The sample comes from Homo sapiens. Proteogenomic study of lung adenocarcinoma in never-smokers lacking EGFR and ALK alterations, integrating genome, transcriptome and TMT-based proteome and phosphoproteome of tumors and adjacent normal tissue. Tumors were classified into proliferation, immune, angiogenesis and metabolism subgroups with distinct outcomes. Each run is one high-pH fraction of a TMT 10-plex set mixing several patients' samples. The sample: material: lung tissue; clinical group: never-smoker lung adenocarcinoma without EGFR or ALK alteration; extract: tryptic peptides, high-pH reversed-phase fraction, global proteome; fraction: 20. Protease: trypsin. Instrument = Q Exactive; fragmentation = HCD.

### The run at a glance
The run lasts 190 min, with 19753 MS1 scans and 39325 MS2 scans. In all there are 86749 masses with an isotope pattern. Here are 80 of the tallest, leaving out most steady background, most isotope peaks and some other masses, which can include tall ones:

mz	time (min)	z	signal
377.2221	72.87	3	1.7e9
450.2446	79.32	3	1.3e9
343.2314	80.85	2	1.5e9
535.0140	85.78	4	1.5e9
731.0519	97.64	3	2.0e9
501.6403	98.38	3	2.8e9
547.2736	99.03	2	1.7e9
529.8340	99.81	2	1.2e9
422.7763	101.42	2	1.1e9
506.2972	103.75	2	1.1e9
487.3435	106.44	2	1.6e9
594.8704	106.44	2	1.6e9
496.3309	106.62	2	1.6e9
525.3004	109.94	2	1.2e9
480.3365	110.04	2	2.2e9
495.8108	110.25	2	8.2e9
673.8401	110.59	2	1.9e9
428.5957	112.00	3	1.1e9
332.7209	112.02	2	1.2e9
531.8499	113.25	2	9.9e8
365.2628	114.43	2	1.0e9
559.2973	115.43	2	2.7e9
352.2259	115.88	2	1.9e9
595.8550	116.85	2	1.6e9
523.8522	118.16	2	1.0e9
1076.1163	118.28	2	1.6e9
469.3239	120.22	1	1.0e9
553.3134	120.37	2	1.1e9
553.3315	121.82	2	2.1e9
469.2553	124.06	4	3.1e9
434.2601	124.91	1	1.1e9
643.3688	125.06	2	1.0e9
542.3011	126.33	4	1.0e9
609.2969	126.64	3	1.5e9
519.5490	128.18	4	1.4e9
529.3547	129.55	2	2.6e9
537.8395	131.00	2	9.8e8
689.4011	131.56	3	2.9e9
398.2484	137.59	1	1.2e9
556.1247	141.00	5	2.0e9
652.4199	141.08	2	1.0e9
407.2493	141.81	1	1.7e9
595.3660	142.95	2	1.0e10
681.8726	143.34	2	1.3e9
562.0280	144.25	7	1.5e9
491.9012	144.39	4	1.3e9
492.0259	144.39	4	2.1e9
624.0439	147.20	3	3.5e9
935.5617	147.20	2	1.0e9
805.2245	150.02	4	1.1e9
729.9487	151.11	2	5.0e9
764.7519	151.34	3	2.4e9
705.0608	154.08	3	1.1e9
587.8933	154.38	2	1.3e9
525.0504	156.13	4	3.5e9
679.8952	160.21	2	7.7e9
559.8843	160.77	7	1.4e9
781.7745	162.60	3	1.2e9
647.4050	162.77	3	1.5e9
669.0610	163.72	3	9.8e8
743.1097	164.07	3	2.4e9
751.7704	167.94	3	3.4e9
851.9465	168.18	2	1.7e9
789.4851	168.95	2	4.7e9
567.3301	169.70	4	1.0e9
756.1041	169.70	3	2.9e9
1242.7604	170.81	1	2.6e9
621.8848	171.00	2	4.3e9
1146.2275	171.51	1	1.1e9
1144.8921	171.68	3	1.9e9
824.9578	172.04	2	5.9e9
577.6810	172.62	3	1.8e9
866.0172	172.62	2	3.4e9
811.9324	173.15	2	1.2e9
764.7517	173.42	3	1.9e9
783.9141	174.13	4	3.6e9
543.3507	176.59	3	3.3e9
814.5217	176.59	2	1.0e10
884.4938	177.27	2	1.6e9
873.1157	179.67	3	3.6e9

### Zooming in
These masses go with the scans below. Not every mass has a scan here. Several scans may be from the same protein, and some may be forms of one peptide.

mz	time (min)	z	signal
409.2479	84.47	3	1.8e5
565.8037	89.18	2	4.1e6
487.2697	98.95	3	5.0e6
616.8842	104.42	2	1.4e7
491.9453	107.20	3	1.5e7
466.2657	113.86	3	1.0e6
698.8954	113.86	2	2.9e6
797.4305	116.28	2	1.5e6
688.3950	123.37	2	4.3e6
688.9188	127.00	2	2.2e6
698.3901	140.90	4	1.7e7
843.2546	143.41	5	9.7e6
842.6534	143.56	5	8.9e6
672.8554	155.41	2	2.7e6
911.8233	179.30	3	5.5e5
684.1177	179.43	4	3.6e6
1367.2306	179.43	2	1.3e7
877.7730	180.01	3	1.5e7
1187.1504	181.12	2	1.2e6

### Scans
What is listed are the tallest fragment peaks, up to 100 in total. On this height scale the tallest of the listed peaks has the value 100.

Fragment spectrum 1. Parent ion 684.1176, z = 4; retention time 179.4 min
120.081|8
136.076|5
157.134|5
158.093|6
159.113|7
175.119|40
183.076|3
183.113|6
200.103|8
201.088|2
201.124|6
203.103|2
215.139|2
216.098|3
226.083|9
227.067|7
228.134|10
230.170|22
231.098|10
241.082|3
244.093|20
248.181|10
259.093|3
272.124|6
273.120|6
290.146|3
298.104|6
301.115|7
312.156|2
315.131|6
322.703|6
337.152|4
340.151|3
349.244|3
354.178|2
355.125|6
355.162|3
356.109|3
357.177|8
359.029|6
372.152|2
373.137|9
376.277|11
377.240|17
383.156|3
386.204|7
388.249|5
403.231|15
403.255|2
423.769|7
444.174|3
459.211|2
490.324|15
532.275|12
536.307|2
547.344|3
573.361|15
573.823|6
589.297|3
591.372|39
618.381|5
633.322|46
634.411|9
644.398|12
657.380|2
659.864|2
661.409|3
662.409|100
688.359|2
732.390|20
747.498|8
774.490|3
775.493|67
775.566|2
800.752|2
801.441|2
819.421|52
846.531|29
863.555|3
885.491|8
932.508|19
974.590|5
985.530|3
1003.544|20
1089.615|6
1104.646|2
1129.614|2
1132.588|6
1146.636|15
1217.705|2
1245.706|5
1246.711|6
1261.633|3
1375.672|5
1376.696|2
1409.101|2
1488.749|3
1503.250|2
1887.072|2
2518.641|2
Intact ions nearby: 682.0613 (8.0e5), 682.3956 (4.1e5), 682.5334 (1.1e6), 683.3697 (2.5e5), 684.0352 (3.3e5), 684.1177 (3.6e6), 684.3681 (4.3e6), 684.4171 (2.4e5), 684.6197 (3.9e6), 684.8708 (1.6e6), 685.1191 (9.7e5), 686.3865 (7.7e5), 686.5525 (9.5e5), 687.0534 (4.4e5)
Candidate sequences:
1) (+229.16)-FLTALAQDGVINEEALSVTELDR [99%]
Protein: Programmed cell death 6-interacting protein (PDCD6IP, Q8WUM4)
Interpreted peaks:
ion	m/z
y1	175.119
y2	290.146
y3	403.231
y4	532.275
y5	633.322
y6	732.390
y7	819.421
y8	932.508
y9	1003.544
y10	1132.588
y11	1261.633
y12	1375.672
y13	1488.749
b1	377.240
b2	490.324
b3	591.372
b4	662.409
b5	775.493
b6	846.531
b7	974.590
b8	1089.615
b9	1146.636
b10	1245.706
y1-17	158.093
y2-17	273.120
y3-17	386.204
y9-18	985.530
b3-18	573.361
b4-18	644.398
b9-17	1129.614
a1	349.244
a4	634.411
a5	747.498
a10	1217.705
internal EA-18	183.076
internal LS-18	183.113
internal AQ	200.103
internal EA	201.088
internal LS	201.124
internal TE-28	203.103
internal LT	215.139
internal QD-28	216.098
internal IN	228.134
internal TE	231.098
internal EE-18	241.082
internal QD	244.093
internal EE	259.093
internal DGV	272.124
internal QDG	301.115
internal AQD	315.131
internal NEE-18	355.125
internal INE	357.177
internal AQDG	372.152
internal NEE	373.137
internal NEEA	444.174
internal TELD	459.211
imm(F)	120.081
tag ion	230.170
b10 13C	1246.711

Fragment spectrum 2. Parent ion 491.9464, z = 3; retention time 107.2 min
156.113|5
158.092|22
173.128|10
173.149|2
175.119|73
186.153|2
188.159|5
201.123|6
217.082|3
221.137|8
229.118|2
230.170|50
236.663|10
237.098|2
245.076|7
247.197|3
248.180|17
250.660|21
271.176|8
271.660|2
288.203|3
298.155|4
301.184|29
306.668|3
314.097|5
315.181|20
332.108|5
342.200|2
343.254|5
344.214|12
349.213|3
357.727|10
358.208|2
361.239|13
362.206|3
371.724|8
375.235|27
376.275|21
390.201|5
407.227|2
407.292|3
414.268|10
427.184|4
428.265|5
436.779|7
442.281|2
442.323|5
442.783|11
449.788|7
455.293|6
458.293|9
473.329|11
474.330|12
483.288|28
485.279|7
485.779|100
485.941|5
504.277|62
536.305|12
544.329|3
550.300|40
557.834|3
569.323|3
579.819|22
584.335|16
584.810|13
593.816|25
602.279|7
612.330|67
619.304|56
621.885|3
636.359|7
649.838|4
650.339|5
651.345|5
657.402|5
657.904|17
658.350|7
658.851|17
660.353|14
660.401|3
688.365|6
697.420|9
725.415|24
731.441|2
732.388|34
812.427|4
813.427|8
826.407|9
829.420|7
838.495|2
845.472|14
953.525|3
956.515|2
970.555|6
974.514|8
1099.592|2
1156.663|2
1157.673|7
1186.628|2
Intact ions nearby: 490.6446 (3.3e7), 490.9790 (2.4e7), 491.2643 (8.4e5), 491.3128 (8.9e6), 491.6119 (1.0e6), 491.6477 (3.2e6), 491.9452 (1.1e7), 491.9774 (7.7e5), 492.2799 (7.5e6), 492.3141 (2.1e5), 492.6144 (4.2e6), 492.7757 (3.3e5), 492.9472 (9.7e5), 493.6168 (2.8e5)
Candidate sequences:
1) (+229.16)-NREILDESLR [99%]
Protein: Programmed cell death 6-interacting protein (PDCD6IP, Q8WUM4)
Interpreted peaks:
ion	m/z
y1	175.119
y2	288.203
y3	375.235
y4	504.277
y5	619.304
y6	732.388
y7	845.472
y8	974.514
b1	344.214
b2^2	250.660
b3^2	315.181
b4^2	371.724
b5^2	428.265
b6	970.555
b6^2	485.779
b7	1099.592
b7^2	550.300
b8	1186.628
b8^2	593.816
y1-17	158.092
y2-17	271.176
y3-17	358.208
y5-17	602.279
b2-17	483.288
b3-17	612.330
b3-17^2	306.668
b4-17	725.415
b5-17	838.495
b6-17	953.525
b8-18^2	584.810
precursor-18^3	485.941
internal SL-28	173.128
internal SL	201.123
internal ES	217.082
internal LD	229.118
internal DE	245.076
internal DES-18	314.097
internal DES	332.108
internal ILD	342.200
tag ion	230.170

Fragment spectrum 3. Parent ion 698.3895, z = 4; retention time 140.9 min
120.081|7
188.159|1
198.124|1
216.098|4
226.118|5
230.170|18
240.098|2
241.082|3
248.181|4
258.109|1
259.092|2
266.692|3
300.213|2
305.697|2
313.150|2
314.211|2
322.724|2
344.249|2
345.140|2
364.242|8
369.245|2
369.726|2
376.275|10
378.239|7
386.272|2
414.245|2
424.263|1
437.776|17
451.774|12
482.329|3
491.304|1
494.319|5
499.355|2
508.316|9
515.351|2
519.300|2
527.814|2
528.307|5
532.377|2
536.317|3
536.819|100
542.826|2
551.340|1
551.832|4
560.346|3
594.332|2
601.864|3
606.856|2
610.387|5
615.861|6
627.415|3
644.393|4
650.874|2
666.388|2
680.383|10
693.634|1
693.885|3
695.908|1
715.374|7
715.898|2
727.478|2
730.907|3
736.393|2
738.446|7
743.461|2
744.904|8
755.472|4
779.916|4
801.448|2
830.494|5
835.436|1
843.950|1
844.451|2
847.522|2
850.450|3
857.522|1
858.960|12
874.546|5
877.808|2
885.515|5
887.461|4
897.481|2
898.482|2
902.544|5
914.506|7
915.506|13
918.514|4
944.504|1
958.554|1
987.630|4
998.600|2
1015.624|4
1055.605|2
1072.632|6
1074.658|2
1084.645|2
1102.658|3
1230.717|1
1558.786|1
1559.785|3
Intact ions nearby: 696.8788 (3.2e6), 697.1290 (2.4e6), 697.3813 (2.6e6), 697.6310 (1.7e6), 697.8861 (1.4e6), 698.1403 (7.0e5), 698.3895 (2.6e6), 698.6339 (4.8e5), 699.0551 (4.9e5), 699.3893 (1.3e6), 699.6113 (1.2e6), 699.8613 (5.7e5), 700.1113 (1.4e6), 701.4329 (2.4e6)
Candidate sequences:
1) (+229.16)-RIQQFLSQEELDPQSVERK(+229.16) picked at isotope +2 [99%]
Protein: ATP-binding cassette sub-family C member 3 (ABCC3, O15438)
Interpreted peaks:
ion	m/z
y1	376.275
y2	532.377
y2^2	266.692
y5	847.522
y5^2	424.263
y7	1072.632
y7^2	536.819
y8^2	594.332
y9^2	650.874
y11^2	779.916
y12^2	843.950
y13^2	887.461
b1	386.272
b2	499.355
b3	627.415
b3^2	314.211
b4	755.472
b4^2	378.239
b5	902.544
b5^2	451.774
b6	1015.624
b6^2	508.316
b7	1102.658
b7^2	551.832
b8	1230.717
b8^2	615.861
b9^2	680.383
b10^2	744.904
b11^2	801.448
b12^2	858.960
y2-17	515.351
y3-17	644.393
y4-17	743.461
y5-17	830.494
y6-17	958.554
y7-17	1055.605
y7-18^2	527.814
y7-17^2	528.307
y12-17^2	835.436
b2-17	482.329
b3-17	610.387
b3-17^2	305.697
b4-17	738.446
b4-17^2	369.726
b5-17	885.515
b6-17	998.600
b7-18	1084.645
b7-18^2	542.826
b8-18^2	606.856
b10-17^2	736.393
b12-17^2	850.450
b13-18^2	898.482
a4	727.478
a5	874.546
a6	987.630
a7	1074.658
precursor-17^4	693.634
internal PQ-28	198.124
internal SQ	216.098
internal PQ	226.118
internal QE-18	240.098
internal EE-18	241.082
internal QE	258.109
internal EE	259.092
internal PQS	313.150
internal SQE	345.140
imm(F)	120.081
tag ion	230.170
precursor-17^4 13C	693.885
y12^2 13C	844.451

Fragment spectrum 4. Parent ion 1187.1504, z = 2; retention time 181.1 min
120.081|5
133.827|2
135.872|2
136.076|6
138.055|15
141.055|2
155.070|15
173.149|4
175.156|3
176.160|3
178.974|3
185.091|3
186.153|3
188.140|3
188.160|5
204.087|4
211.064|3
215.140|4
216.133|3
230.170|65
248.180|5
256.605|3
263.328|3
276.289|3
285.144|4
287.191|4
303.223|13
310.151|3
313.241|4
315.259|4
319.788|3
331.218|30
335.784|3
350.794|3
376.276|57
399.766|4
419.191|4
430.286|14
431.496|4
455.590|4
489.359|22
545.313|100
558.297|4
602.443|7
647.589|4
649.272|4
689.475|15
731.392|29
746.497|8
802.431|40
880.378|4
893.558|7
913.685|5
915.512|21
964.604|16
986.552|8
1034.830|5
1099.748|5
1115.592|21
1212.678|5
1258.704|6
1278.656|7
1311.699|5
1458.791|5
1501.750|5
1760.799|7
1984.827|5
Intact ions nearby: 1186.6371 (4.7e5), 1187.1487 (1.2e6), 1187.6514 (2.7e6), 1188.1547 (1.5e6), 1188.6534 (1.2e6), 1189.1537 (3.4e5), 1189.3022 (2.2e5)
Candidate sequences:
1) (+229.16)-TVDWALAEYMAFGSLLK(+229.16) [99%]
Protein: 2-oxoglutarate dehydrogenase complex component E1 (OGDH, Q02218) (or a close relative)
Interpreted peaks:
ion	m/z
y1	376.276
y2	489.359
y3	602.443
y4	689.475
y5	746.497
y6	893.558
y7	964.604
y9	1258.704
y11	1458.791
b1	331.218
b2	430.286
b3	545.313
b4	731.392
b5	802.431
b6	915.512
b7	986.552
b8	1115.592
b9	1278.656
a1	303.223
imm(F)	120.081
imm(Y)	136.076
tag ion	230.170

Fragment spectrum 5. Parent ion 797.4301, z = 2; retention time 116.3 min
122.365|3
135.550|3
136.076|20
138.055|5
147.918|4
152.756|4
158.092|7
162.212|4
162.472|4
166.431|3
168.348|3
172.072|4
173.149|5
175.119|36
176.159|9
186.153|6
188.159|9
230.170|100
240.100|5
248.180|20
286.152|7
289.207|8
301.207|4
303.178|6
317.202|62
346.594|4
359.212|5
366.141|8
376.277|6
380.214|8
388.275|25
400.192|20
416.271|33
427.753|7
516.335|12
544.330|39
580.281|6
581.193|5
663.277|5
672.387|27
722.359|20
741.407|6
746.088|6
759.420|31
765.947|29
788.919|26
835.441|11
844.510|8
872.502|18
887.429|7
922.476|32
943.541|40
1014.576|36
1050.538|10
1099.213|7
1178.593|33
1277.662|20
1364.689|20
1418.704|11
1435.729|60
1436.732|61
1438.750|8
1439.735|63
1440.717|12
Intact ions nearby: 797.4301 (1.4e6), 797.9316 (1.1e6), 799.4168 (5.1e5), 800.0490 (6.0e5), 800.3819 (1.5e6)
Candidate sequences:
1) (+229.16)-SVQQSLAAYNQR [99%]
Protein: Programmed cell death 6-interacting protein (PDCD6IP, Q8WUM4)
Interpreted peaks:
ion	m/z
y1	175.119
y2	303.178
y4	580.281
y6	722.359
y7	835.441
y8	922.476
y9	1050.538
y10	1178.593
y11	1277.662
b1	317.202
b2	416.271
b3	544.330
b4	672.387
b5	759.420
b6	872.502
b7	943.541
b8	1014.576
y1-17	158.092
y2-17	286.152
y3-17	400.192
b5-18	741.407
a1	289.207
a2	388.275
a3	516.335
a6	844.510
precursor-17^2	788.919
imm(Y)	136.076
tag ion	230.170

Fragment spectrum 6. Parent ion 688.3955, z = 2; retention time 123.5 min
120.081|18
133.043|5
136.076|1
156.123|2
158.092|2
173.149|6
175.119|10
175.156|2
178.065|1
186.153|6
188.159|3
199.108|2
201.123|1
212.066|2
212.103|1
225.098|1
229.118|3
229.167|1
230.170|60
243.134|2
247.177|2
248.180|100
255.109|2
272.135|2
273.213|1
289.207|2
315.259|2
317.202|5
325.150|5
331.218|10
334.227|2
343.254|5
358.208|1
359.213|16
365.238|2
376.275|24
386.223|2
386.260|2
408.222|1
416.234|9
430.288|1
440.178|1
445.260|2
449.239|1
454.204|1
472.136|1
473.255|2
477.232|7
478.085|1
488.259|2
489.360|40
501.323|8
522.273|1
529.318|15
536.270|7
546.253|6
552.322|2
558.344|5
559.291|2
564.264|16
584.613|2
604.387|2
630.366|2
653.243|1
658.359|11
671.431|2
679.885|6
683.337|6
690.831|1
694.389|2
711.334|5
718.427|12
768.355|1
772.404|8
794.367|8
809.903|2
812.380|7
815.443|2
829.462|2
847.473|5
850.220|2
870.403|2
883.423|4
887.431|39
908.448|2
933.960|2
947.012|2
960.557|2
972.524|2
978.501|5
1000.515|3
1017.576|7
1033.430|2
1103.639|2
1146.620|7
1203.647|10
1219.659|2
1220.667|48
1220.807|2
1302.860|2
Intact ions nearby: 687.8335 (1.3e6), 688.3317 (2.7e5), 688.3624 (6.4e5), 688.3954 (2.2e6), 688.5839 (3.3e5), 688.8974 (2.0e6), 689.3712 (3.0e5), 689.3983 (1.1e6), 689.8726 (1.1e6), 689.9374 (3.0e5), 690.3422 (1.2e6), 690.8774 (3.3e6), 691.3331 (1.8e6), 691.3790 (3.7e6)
Candidate sequences:
1) (+229.16)-EGLENDLK(+229.16) [99%]
Protein: Programmed cell death 6-interacting protein (PDCD6IP, Q8WUM4)
Interpreted peaks:
ion	m/z
y1	376.275
y2	489.360
y3	604.387
y4	718.427
y5	847.473
y6	960.557
y7	1017.576
b1	359.213
b2	416.234
b3	529.318
b4	658.359
b5	772.404
b6	887.431
b7	1000.515
y5-18	829.462
b6-17	870.403
a1	331.218
a3	501.323
a4	630.366
a7	972.524
precursor-17^2	679.885
tag ion	230.170

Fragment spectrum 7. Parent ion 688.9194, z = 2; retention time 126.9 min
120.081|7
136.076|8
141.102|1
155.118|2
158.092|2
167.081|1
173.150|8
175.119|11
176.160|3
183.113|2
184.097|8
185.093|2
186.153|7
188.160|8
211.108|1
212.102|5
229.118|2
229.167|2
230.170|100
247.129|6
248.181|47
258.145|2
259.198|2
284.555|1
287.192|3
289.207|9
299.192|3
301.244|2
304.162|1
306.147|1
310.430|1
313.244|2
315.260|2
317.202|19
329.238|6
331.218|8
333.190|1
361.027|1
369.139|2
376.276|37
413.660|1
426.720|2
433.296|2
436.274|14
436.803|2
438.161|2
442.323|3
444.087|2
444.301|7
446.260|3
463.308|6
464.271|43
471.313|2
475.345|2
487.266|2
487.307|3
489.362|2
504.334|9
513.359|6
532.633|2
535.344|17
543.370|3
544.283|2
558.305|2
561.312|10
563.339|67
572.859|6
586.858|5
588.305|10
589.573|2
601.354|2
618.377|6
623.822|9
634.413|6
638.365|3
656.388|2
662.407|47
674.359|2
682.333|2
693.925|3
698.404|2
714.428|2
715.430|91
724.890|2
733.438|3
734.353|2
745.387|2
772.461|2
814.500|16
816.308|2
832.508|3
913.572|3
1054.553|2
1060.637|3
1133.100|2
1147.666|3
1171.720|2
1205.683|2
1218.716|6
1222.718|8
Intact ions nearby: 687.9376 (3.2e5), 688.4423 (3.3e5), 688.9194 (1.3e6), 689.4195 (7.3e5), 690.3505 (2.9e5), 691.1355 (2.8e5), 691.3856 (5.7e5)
Candidate sequences:
1) (+229.16)-SFVVPNQK(+229.16) [99%]
Protein: Long-chain-fatty-acid--CoA ligase 4 (ACSL4, O60488)
Interpreted peaks:
ion	m/z
y1	376.276
y2	504.334
y3	618.377
y4	715.430
y5	814.500
y6	913.572
y7	1060.637
b1	317.202
b2	464.271
b3	563.339
b4	662.407
y2-17	487.307
y3-17	601.354
y4-17	698.404
b2-18	446.260
a1	289.207
a2	436.274
a3	535.344
a4	634.413
internal PN	212.102
imm(F)	120.081
tag ion	230.170

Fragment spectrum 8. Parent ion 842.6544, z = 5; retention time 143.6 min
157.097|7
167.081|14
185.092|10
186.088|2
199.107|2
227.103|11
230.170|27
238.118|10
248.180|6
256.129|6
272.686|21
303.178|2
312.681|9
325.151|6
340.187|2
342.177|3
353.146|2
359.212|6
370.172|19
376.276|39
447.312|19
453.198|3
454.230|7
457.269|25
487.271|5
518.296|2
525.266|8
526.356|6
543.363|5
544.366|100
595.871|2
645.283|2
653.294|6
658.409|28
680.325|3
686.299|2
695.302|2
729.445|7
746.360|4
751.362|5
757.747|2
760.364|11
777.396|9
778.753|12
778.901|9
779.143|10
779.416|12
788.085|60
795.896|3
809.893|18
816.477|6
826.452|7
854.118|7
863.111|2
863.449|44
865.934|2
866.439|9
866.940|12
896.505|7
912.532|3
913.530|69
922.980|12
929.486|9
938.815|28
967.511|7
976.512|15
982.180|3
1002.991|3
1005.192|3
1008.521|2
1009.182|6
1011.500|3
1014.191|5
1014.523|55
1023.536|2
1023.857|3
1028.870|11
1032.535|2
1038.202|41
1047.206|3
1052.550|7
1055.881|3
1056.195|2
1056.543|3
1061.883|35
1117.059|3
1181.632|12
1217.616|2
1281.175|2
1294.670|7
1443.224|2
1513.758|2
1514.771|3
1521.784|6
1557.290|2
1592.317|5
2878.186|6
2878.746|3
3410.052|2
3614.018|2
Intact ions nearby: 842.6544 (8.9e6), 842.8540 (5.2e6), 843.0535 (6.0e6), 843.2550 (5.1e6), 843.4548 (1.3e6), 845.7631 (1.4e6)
Candidate sequences:
1) (+229.16)-EC(+57.02)YQSHRDTIVLLC(+57.02)K(+229.16)PEPELNAAIPSANPAK(+229.16) [99%]
Protein: Programmed cell death 6-interacting protein (PDCD6IP, Q8WUM4)
Interpreted peaks:
ion	m/z
y1	376.276
y2	447.312
y3	544.366
y3^2	272.686
y4	658.409
y5	729.445
y6	816.477
y7	913.530
y7^2	457.269
b1	359.212
b8^2	653.294
b10^2	760.364
b11^2	809.893
b12^2	866.439
b13^2	922.980
b14^2	1002.991
b15^2	1181.632
b15^3	788.085
b17^2	1294.670
b17^3	863.449
b19^3	938.815
b20^3	976.512
b21^3	1014.523
b22^3	1038.202
b23^2	1592.317
b23^3	1061.883
y3-18	526.356
y7-17	896.505
b9-17^2	695.302
b10-18^2	751.362
internal PS-28	157.097
internal PS-18	167.081
internal PS	185.092
internal NA	186.088
internal PE-28	199.107
internal PE	227.103
internal PSA-18	238.118
internal PSA	256.129
internal PEL	340.187
internal PSAN	370.172
internal PEPE	453.198
internal PELN	454.230
internal C(+57.02)K(+229.16)	518.296
internal PELNA	525.266
internal PEPELN	680.325
tag ion	230.170
b12^2 13C	866.940

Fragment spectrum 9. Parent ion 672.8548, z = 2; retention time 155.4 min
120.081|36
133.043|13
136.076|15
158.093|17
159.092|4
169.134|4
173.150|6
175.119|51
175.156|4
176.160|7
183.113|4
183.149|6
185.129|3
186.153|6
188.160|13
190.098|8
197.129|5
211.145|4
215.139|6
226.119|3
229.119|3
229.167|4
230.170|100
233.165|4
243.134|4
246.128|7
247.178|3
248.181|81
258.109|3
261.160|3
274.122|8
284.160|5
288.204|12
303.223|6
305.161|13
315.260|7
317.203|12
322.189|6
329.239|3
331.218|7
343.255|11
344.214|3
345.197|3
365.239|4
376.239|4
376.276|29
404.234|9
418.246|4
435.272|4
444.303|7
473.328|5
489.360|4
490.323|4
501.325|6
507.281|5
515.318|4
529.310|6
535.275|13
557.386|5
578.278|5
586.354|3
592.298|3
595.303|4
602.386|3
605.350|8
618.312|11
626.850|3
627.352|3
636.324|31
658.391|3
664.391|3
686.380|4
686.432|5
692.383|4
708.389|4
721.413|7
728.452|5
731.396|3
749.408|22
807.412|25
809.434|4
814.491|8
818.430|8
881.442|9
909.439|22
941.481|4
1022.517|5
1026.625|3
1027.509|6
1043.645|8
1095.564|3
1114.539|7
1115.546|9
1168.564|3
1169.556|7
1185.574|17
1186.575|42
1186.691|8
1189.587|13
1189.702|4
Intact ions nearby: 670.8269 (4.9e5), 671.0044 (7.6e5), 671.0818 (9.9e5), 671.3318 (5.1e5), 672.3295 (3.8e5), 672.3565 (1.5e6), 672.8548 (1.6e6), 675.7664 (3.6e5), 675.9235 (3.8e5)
Candidate sequences:
1) (+229.16)-SSMTLC(+57.02)LFR picked at isotope +1 [99%]
Protein: ATP-binding cassette sub-family C member 3 (ABCC3, O15438)
Interpreted peaks:
ion	m/z
y1	175.119
y2	322.189
y3	435.272
y4	595.303
y5	708.389
y6	809.434
y8	1027.509
b1	317.203
b2	404.234
b3	535.275
b4	636.324
b5	749.408
b6	909.439
b7	1022.517
y1-17	158.093
y2-17	305.161
y3-17	418.246
y4-17	578.278
b4-18	618.312
b5-18	731.396
a2	376.239
a3	507.281
a5	721.413
a6	881.442
imm(F)	120.081
imm(C(cam))	133.043
tag ion	230.170

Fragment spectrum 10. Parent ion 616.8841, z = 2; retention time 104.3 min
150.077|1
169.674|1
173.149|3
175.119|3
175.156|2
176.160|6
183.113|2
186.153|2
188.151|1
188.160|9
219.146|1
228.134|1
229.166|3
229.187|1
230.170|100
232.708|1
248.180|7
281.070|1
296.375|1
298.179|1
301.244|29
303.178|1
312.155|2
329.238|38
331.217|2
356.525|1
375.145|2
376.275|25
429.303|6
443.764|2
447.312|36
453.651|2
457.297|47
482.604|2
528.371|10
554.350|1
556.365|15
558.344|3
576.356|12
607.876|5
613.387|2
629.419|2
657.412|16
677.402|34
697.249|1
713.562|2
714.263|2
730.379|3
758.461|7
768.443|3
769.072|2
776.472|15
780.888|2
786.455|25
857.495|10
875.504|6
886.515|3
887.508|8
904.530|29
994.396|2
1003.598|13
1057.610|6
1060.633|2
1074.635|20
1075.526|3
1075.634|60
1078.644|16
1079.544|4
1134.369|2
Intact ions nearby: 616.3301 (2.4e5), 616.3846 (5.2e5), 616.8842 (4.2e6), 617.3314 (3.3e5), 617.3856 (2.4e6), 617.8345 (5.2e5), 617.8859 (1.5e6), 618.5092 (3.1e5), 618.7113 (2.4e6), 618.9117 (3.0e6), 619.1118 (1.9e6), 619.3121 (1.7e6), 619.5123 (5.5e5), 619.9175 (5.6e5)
Candidate sequences:
1) (+229.16)-VQVTEAK(+229.16) [99%]
Protein: ATP-binding cassette sub-family C member 3 (ABCC3, O15438)
Interpreted peaks:
ion	m/z
y1	376.275
y2	447.312
y3	576.356
y4	677.402
y5	776.472
y6	904.530
b1	329.238
b2	457.297
b3	556.365
b4	657.412
b5	786.455
b6	857.495
y3-18	558.344
y5-18	758.461
y6-18	886.515
y6-17	887.508
y6-18^2	443.764
b5-18	768.443
a1	301.244
a2	429.303
a3	528.371
a4	629.419
precursor-18^2	607.876
internal QV	228.134
tag ion	230.170

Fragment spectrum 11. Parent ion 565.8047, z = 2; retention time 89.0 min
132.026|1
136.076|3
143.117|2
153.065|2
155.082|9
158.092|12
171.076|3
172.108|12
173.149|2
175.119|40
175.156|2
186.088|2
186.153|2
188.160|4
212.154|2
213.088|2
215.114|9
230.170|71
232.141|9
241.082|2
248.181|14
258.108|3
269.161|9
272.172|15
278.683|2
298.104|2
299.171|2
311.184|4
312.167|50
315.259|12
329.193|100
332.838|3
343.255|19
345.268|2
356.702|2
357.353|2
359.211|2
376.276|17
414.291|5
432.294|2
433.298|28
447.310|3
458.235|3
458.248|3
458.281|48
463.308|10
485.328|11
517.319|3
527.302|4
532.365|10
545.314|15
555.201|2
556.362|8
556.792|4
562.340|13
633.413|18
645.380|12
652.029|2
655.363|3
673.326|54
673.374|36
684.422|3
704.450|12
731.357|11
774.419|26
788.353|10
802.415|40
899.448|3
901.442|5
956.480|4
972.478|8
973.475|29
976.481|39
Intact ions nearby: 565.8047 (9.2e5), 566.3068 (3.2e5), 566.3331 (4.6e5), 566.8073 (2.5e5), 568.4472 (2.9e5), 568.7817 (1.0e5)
Candidate sequences:
1) (+229.16)-LDSQEPGR [99%]
Protein: Uncharacterized protein CXorf38 (CXorf38, Q8TB03)
Interpreted peaks:
ion	m/z
y1	175.119
y2	232.141
y3	329.193
y4	458.235
y6	673.326
y7	788.353
b1	343.255
b2	458.281
b3	545.314
b4	673.374
b5	802.415
y1-17	158.092
y2-17	215.114
y3-18	311.184
y3-17	312.167
b3-18	527.302
b4-18	655.363
a1	315.259
a3	517.319
a4	645.380
a5	774.419
internal PG	155.082
internal QE	258.108
tag ion	230.170

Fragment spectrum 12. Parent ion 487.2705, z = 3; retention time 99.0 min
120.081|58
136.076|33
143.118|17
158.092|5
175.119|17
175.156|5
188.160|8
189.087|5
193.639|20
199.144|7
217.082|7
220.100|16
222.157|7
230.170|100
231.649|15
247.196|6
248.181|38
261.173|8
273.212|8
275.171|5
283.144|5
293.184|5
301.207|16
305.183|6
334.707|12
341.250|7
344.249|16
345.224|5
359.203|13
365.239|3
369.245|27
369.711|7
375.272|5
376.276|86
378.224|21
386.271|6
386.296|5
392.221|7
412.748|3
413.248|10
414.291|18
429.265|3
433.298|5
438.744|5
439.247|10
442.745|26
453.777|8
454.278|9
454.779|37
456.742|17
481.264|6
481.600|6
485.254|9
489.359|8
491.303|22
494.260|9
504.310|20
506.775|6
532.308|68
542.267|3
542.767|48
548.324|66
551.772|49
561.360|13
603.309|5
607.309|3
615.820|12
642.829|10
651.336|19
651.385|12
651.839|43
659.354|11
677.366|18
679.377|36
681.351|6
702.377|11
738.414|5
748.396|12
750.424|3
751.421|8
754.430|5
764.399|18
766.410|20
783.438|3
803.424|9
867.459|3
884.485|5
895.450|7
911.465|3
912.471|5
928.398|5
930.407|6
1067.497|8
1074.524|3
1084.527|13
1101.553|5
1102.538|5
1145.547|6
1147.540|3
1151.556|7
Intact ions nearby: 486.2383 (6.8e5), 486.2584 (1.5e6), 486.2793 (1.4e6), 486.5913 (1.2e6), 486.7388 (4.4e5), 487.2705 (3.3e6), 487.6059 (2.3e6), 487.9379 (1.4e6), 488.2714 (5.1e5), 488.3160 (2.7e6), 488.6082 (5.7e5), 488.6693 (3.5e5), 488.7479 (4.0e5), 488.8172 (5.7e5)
Candidate sequences:
1) (+229.16)-RYFSEGDK(+229.16) [99%]
Protein: Inosine-5'-monophosphate dehydrogenase 1 (IMPDH1, P20839)
Interpreted peaks:
ion	m/z
y1	376.276
y2	491.303
y3	548.324
y4	677.366
y5	764.399
y6	911.465
y7	1074.524
b1	386.271
b1^2	193.639
b2^2	275.171
b4	783.438
b4^2	392.221
b5	912.471
b5^2	456.742
b6^2	485.254
b7	1084.527
b7^2	542.767
y4-18	659.354
b2-17	532.308
b3-17	679.377
b4-17	766.410
b5-17	895.450
b7-17	1067.497
a5	884.485
precursor-18^3	481.264
internal SE-28	189.087
internal SE	217.082
imm(F)	120.081
imm(Y)	136.076
tag ion	230.170
precursor-18^3 13C	481.600

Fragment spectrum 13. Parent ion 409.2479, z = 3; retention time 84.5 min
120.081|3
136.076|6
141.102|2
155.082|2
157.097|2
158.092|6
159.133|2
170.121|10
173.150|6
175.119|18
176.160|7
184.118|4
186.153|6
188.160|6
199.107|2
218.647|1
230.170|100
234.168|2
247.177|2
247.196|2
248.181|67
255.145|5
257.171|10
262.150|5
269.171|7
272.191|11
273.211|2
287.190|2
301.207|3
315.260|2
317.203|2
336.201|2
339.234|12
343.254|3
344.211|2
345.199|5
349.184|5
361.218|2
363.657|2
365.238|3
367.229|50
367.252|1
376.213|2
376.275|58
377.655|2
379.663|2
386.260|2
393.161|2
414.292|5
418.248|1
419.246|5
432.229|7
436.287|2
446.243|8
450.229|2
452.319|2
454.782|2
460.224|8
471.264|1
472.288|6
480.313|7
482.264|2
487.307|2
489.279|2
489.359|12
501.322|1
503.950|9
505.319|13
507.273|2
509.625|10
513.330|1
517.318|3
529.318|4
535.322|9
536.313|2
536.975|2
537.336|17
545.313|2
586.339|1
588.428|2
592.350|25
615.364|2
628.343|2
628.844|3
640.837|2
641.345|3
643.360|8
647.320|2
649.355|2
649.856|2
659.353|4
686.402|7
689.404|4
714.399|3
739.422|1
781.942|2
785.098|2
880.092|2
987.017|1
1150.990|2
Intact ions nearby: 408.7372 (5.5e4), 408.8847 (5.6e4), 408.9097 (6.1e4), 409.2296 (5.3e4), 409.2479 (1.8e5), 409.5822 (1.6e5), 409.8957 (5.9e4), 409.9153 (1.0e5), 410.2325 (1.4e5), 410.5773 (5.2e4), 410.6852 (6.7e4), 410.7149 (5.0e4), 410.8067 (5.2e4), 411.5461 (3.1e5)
Candidate sequences:
1) (+229.16)-HLGPSEK(+229.16) [99%]
Protein: ATP-binding cassette sub-family C member 3 (ABCC3, O15438)
Interpreted peaks:
ion	m/z
y1	376.275
y2	505.319
y3	592.350
y4	689.404
b1	367.229
b1^2	184.118
b2	480.313
b3	537.336
b3^2	269.171
y2-18	487.307
y4-18^2	336.201
a1	339.234
a2	452.319
tag ion	230.170

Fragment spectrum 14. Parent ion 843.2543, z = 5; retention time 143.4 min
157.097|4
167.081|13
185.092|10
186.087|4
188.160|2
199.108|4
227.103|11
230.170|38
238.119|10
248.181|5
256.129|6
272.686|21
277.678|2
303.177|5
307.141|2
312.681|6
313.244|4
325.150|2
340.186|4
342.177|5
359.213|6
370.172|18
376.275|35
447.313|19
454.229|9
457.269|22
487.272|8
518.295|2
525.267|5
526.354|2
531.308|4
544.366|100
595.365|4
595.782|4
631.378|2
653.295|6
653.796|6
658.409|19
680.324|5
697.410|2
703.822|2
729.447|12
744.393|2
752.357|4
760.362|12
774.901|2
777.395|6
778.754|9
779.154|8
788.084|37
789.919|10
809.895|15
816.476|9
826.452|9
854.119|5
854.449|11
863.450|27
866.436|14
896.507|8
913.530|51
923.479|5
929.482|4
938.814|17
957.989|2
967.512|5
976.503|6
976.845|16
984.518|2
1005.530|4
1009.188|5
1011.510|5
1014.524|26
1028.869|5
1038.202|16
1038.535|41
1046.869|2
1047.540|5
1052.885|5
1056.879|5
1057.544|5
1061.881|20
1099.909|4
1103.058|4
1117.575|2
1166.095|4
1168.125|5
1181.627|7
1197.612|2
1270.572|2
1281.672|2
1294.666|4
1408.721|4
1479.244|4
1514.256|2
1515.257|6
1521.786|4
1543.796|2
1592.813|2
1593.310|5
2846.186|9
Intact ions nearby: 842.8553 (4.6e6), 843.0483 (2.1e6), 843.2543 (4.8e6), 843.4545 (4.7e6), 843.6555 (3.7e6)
Candidate sequences:
1) (+229.16)-EC(+57.02)YQSHRDTIVLLC(+57.02)K(+229.16)PEPELN(+0.98)AAIPSANPAK(+229.16) picked at isotope +2 [65%]
2) (+229.16)-EC(+57.02)YQSHRDTIVLLC(+57.02)K(+229.16)PEPELNAAIPSANPAK(+229.16) picked at isotope +3 [25%]
Deamidation and a 13C precursor both add about 1 Da.
Protein: Programmed cell death 6-interacting protein (PDCD6IP, Q8WUM4)
Interpreted peaks (first sequence):
ion	m/z
y1	376.275
y2	447.313
y3	544.366
y3^2	272.686
y4	658.409
y5	729.447
y6	816.476
y7	913.530
y7^2	457.269
b1	359.213
b7^2	595.782
b8^2	653.295
b9^2	703.822
b10^2	760.362
b11^2	809.895
b12^2	866.436
b15^2	1181.627
b15^3	788.084
b17^2	1294.666
b17^3	863.450
b19^3	938.814
b20^3	976.503
b21^2	1521.786
b22^3	1038.535
b23^2	1592.813
b24^3	1099.909
y3-18	526.354
y7-17	896.507
internal PS-28	157.097
internal PS-18	167.081
internal PS	185.092
internal AN	186.087
internal PE-28	199.108
internal PE	227.103
internal PSA-18	238.119
internal PSA	256.129
internal PEL	340.186
internal PSAN	370.172
internal C(+57.02)K(+229.16)	518.295
internal LC(+57.02)K(+229.16)	631.378
internal C(+57.02)K(+229.16)PE	744.393
tag ion	230.170
b8^2 13C	653.796
b20^3 13C	976.845
b23^2 13C	1593.310

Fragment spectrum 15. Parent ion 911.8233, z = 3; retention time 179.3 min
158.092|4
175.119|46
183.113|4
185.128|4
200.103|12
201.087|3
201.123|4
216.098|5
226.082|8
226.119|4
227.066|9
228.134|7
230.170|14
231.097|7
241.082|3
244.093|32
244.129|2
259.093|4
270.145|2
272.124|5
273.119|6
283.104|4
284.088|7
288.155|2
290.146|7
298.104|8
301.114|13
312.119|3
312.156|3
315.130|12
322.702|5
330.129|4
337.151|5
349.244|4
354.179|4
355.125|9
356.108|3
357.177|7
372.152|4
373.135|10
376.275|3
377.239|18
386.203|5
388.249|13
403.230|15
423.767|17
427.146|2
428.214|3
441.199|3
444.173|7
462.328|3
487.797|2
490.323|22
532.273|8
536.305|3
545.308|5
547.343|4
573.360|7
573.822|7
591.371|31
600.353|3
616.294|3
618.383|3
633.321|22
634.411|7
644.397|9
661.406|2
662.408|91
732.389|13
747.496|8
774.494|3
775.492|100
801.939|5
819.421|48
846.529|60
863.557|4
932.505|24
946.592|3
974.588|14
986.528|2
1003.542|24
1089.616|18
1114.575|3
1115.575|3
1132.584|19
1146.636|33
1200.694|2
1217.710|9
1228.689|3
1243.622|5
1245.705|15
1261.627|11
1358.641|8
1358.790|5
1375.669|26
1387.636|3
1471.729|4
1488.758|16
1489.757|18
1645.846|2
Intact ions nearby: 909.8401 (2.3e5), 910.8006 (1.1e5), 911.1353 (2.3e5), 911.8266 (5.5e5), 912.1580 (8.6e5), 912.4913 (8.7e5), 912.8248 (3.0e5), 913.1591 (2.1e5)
Same neutral mass as scan 1, at another charge and at about the same time. The peaks in common include that scan's y6, y7, y8, y9, y10, y11, y12 and y13.
Candidate sequences:
1) (+229.16)-FLTALAQDGVINEEALSVTELDR [99%]
Protein: Programmed cell death 6-interacting protein (PDCD6IP, Q8WUM4)
Interpreted peaks:
ion	m/z
y1	175.119
y2	290.146
y3	403.230
y4	532.273
y5	633.321
y6	732.389
y7	819.421
y8	932.505
y9	1003.542
y10	1132.584
y11	1261.627
y12	1375.669
y13	1488.758
b1	377.239
b2	490.323
b3	591.371
b4	662.408
b5	775.492
b6	846.529
b7	974.588
b8	1089.616
b9	1146.636
b10	1245.705
b11	1358.790
y1-17	158.092
y2-17	273.119
y3-17	386.203
y5-17	616.294
y10-18	1114.575
y11-18	1243.622
y12-17	1358.641
y13-17	1471.729
b3-18	573.360
b4-18	644.397
b10-17	1228.689
a1	349.244
a2	462.328
a4	634.411
a5	747.496
a7	946.592
a10	1217.710
internal LS-18	183.113
internal AL	185.128
internal AQ	200.103
internal EA	201.087
internal LS	201.123
internal QD-28	216.098
internal IN	228.134
internal TE	231.097
internal EE-18	241.082
internal QD	244.093
internal EE	259.093
internal SVT-18	270.145
internal DGV	272.124
internal SVT	288.155
internal QDG	301.114
internal EEA-18	312.119
internal AQD	315.130
internal EEA	330.129
internal NEE-18	355.125
internal INE	357.177
internal AQDG	372.152
internal NEE	373.135
internal LAQD	428.214
internal NEEA	444.173
tag ion	230.170
y10-18 13C	1115.575
y13 13C	1489.757

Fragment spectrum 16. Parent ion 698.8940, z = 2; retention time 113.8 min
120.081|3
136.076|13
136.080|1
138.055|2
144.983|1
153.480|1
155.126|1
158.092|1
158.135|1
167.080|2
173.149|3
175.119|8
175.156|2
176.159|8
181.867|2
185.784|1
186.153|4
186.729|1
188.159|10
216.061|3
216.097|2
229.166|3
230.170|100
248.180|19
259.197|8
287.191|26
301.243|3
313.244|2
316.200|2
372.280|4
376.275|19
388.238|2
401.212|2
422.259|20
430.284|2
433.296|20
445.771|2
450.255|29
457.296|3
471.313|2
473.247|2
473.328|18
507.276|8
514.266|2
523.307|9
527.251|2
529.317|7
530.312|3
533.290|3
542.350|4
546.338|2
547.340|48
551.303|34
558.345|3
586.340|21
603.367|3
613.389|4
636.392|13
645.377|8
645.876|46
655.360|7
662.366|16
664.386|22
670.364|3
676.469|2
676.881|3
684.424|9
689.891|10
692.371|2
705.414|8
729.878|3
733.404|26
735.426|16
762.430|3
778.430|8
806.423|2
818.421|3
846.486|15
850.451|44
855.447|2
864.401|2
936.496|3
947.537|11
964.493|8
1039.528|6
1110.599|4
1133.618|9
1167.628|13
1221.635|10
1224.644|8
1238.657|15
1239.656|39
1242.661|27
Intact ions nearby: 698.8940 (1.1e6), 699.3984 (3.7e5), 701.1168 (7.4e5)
Candidate sequences:
1) (+229.16)-GYTLADNGK(+229.16) [99%]
Protein: Coagulation factor X (F10, P00742)
Interpreted peaks:
ion	m/z
y1	376.275
y2	433.296
y3	547.340
y4	662.366
y5	733.404
y6	846.486
y7	947.537
y8	1110.599
b1	287.191
b2	450.255
b3	551.303
b4	664.386
b5	735.426
b6	850.451
b7	964.493
y3-17	530.312
b3-18	533.290
a1	259.197
a2	422.259
a3	523.307
a4	636.392
a7	936.496
precursor-18^2	689.891
imm(Y)	136.076
tag ion	230.170

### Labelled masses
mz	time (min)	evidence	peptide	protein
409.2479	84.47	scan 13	(+229.16)-HLGPSEK(+229.16)	ABCC3
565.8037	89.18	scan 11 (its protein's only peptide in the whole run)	(+229.16)-LDSQEPGR	CXorf38 (rests on one peptide)
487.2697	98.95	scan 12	(+229.16)-RYFSEGDK(+229.16)	IMPDH1
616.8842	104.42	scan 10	(+229.16)-VQVTEAK(+229.16)	ABCC3
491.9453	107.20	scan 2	(+229.16)-NREILDESLR	PDCD6IP
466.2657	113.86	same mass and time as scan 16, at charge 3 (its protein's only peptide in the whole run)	(+229.16)-GYTLADNGK(+229.16)	F10 (rests on one peptide)
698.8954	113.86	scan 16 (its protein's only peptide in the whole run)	(+229.16)-GYTLADNGK(+229.16)	F10 (rests on one peptide)
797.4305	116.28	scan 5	(+229.16)-SVQQSLAAYNQR	PDCD6IP
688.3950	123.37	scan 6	(+229.16)-EGLENDLK(+229.16)	PDCD6IP
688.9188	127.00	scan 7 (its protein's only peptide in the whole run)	(+229.16)-SFVVPNQK(+229.16)	ACSL4 (rests on one peptide)
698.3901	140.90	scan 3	(+229.16)-RIQQFLSQEELDPQSVERK(+229.16) picked at isotope +2	ABCC3
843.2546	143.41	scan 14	(+229.16)-EC(+57.02)YQSHRDTIVLLC(+57.02)K(+229.16)PEPELN(+0.98)AAIPSANPAK(+229.16) picked at isotope +2 (uncertain)	PDCD6IP
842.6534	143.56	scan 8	(+229.16)-EC(+57.02)YQSHRDTIVLLC(+57.02)K(+229.16)PEPELNAAIPSANPAK(+229.16)	PDCD6IP
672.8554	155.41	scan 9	(+229.16)-SSMTLC(+57.02)LFR picked at isotope +1	ABCC3
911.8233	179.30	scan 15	(+229.16)-FLTALAQDGVINEEALSVTELDR	PDCD6IP
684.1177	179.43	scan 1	(+229.16)-FLTALAQDGVINEEALSVTELDR	PDCD6IP
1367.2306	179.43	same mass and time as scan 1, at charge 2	(+229.16)-FLTALAQDGVINEEALSVTELDR	PDCD6IP
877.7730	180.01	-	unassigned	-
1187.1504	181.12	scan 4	(+229.16)-TVDWALAEYMAFGSLLK(+229.16)	OGDH (or a close relative)

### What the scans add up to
- Scans 1, 2, 5, 6, 8, 14 and 15: 5 peptides of Programmed cell death 6-interacting protein (PDCD6IP, Q8WUM4). These scans cover residues 362-373, 447-456, 511-541, 567-574 and 584-606 of its 868 residues.
- Scans 3, 9, 10 and 13: 4 peptides of ATP-binding cassette sub-family C member 3 (ABCC3, O15438). These scans cover residues 601-619, 925-938 and 1330-1338 of its 1527 residues.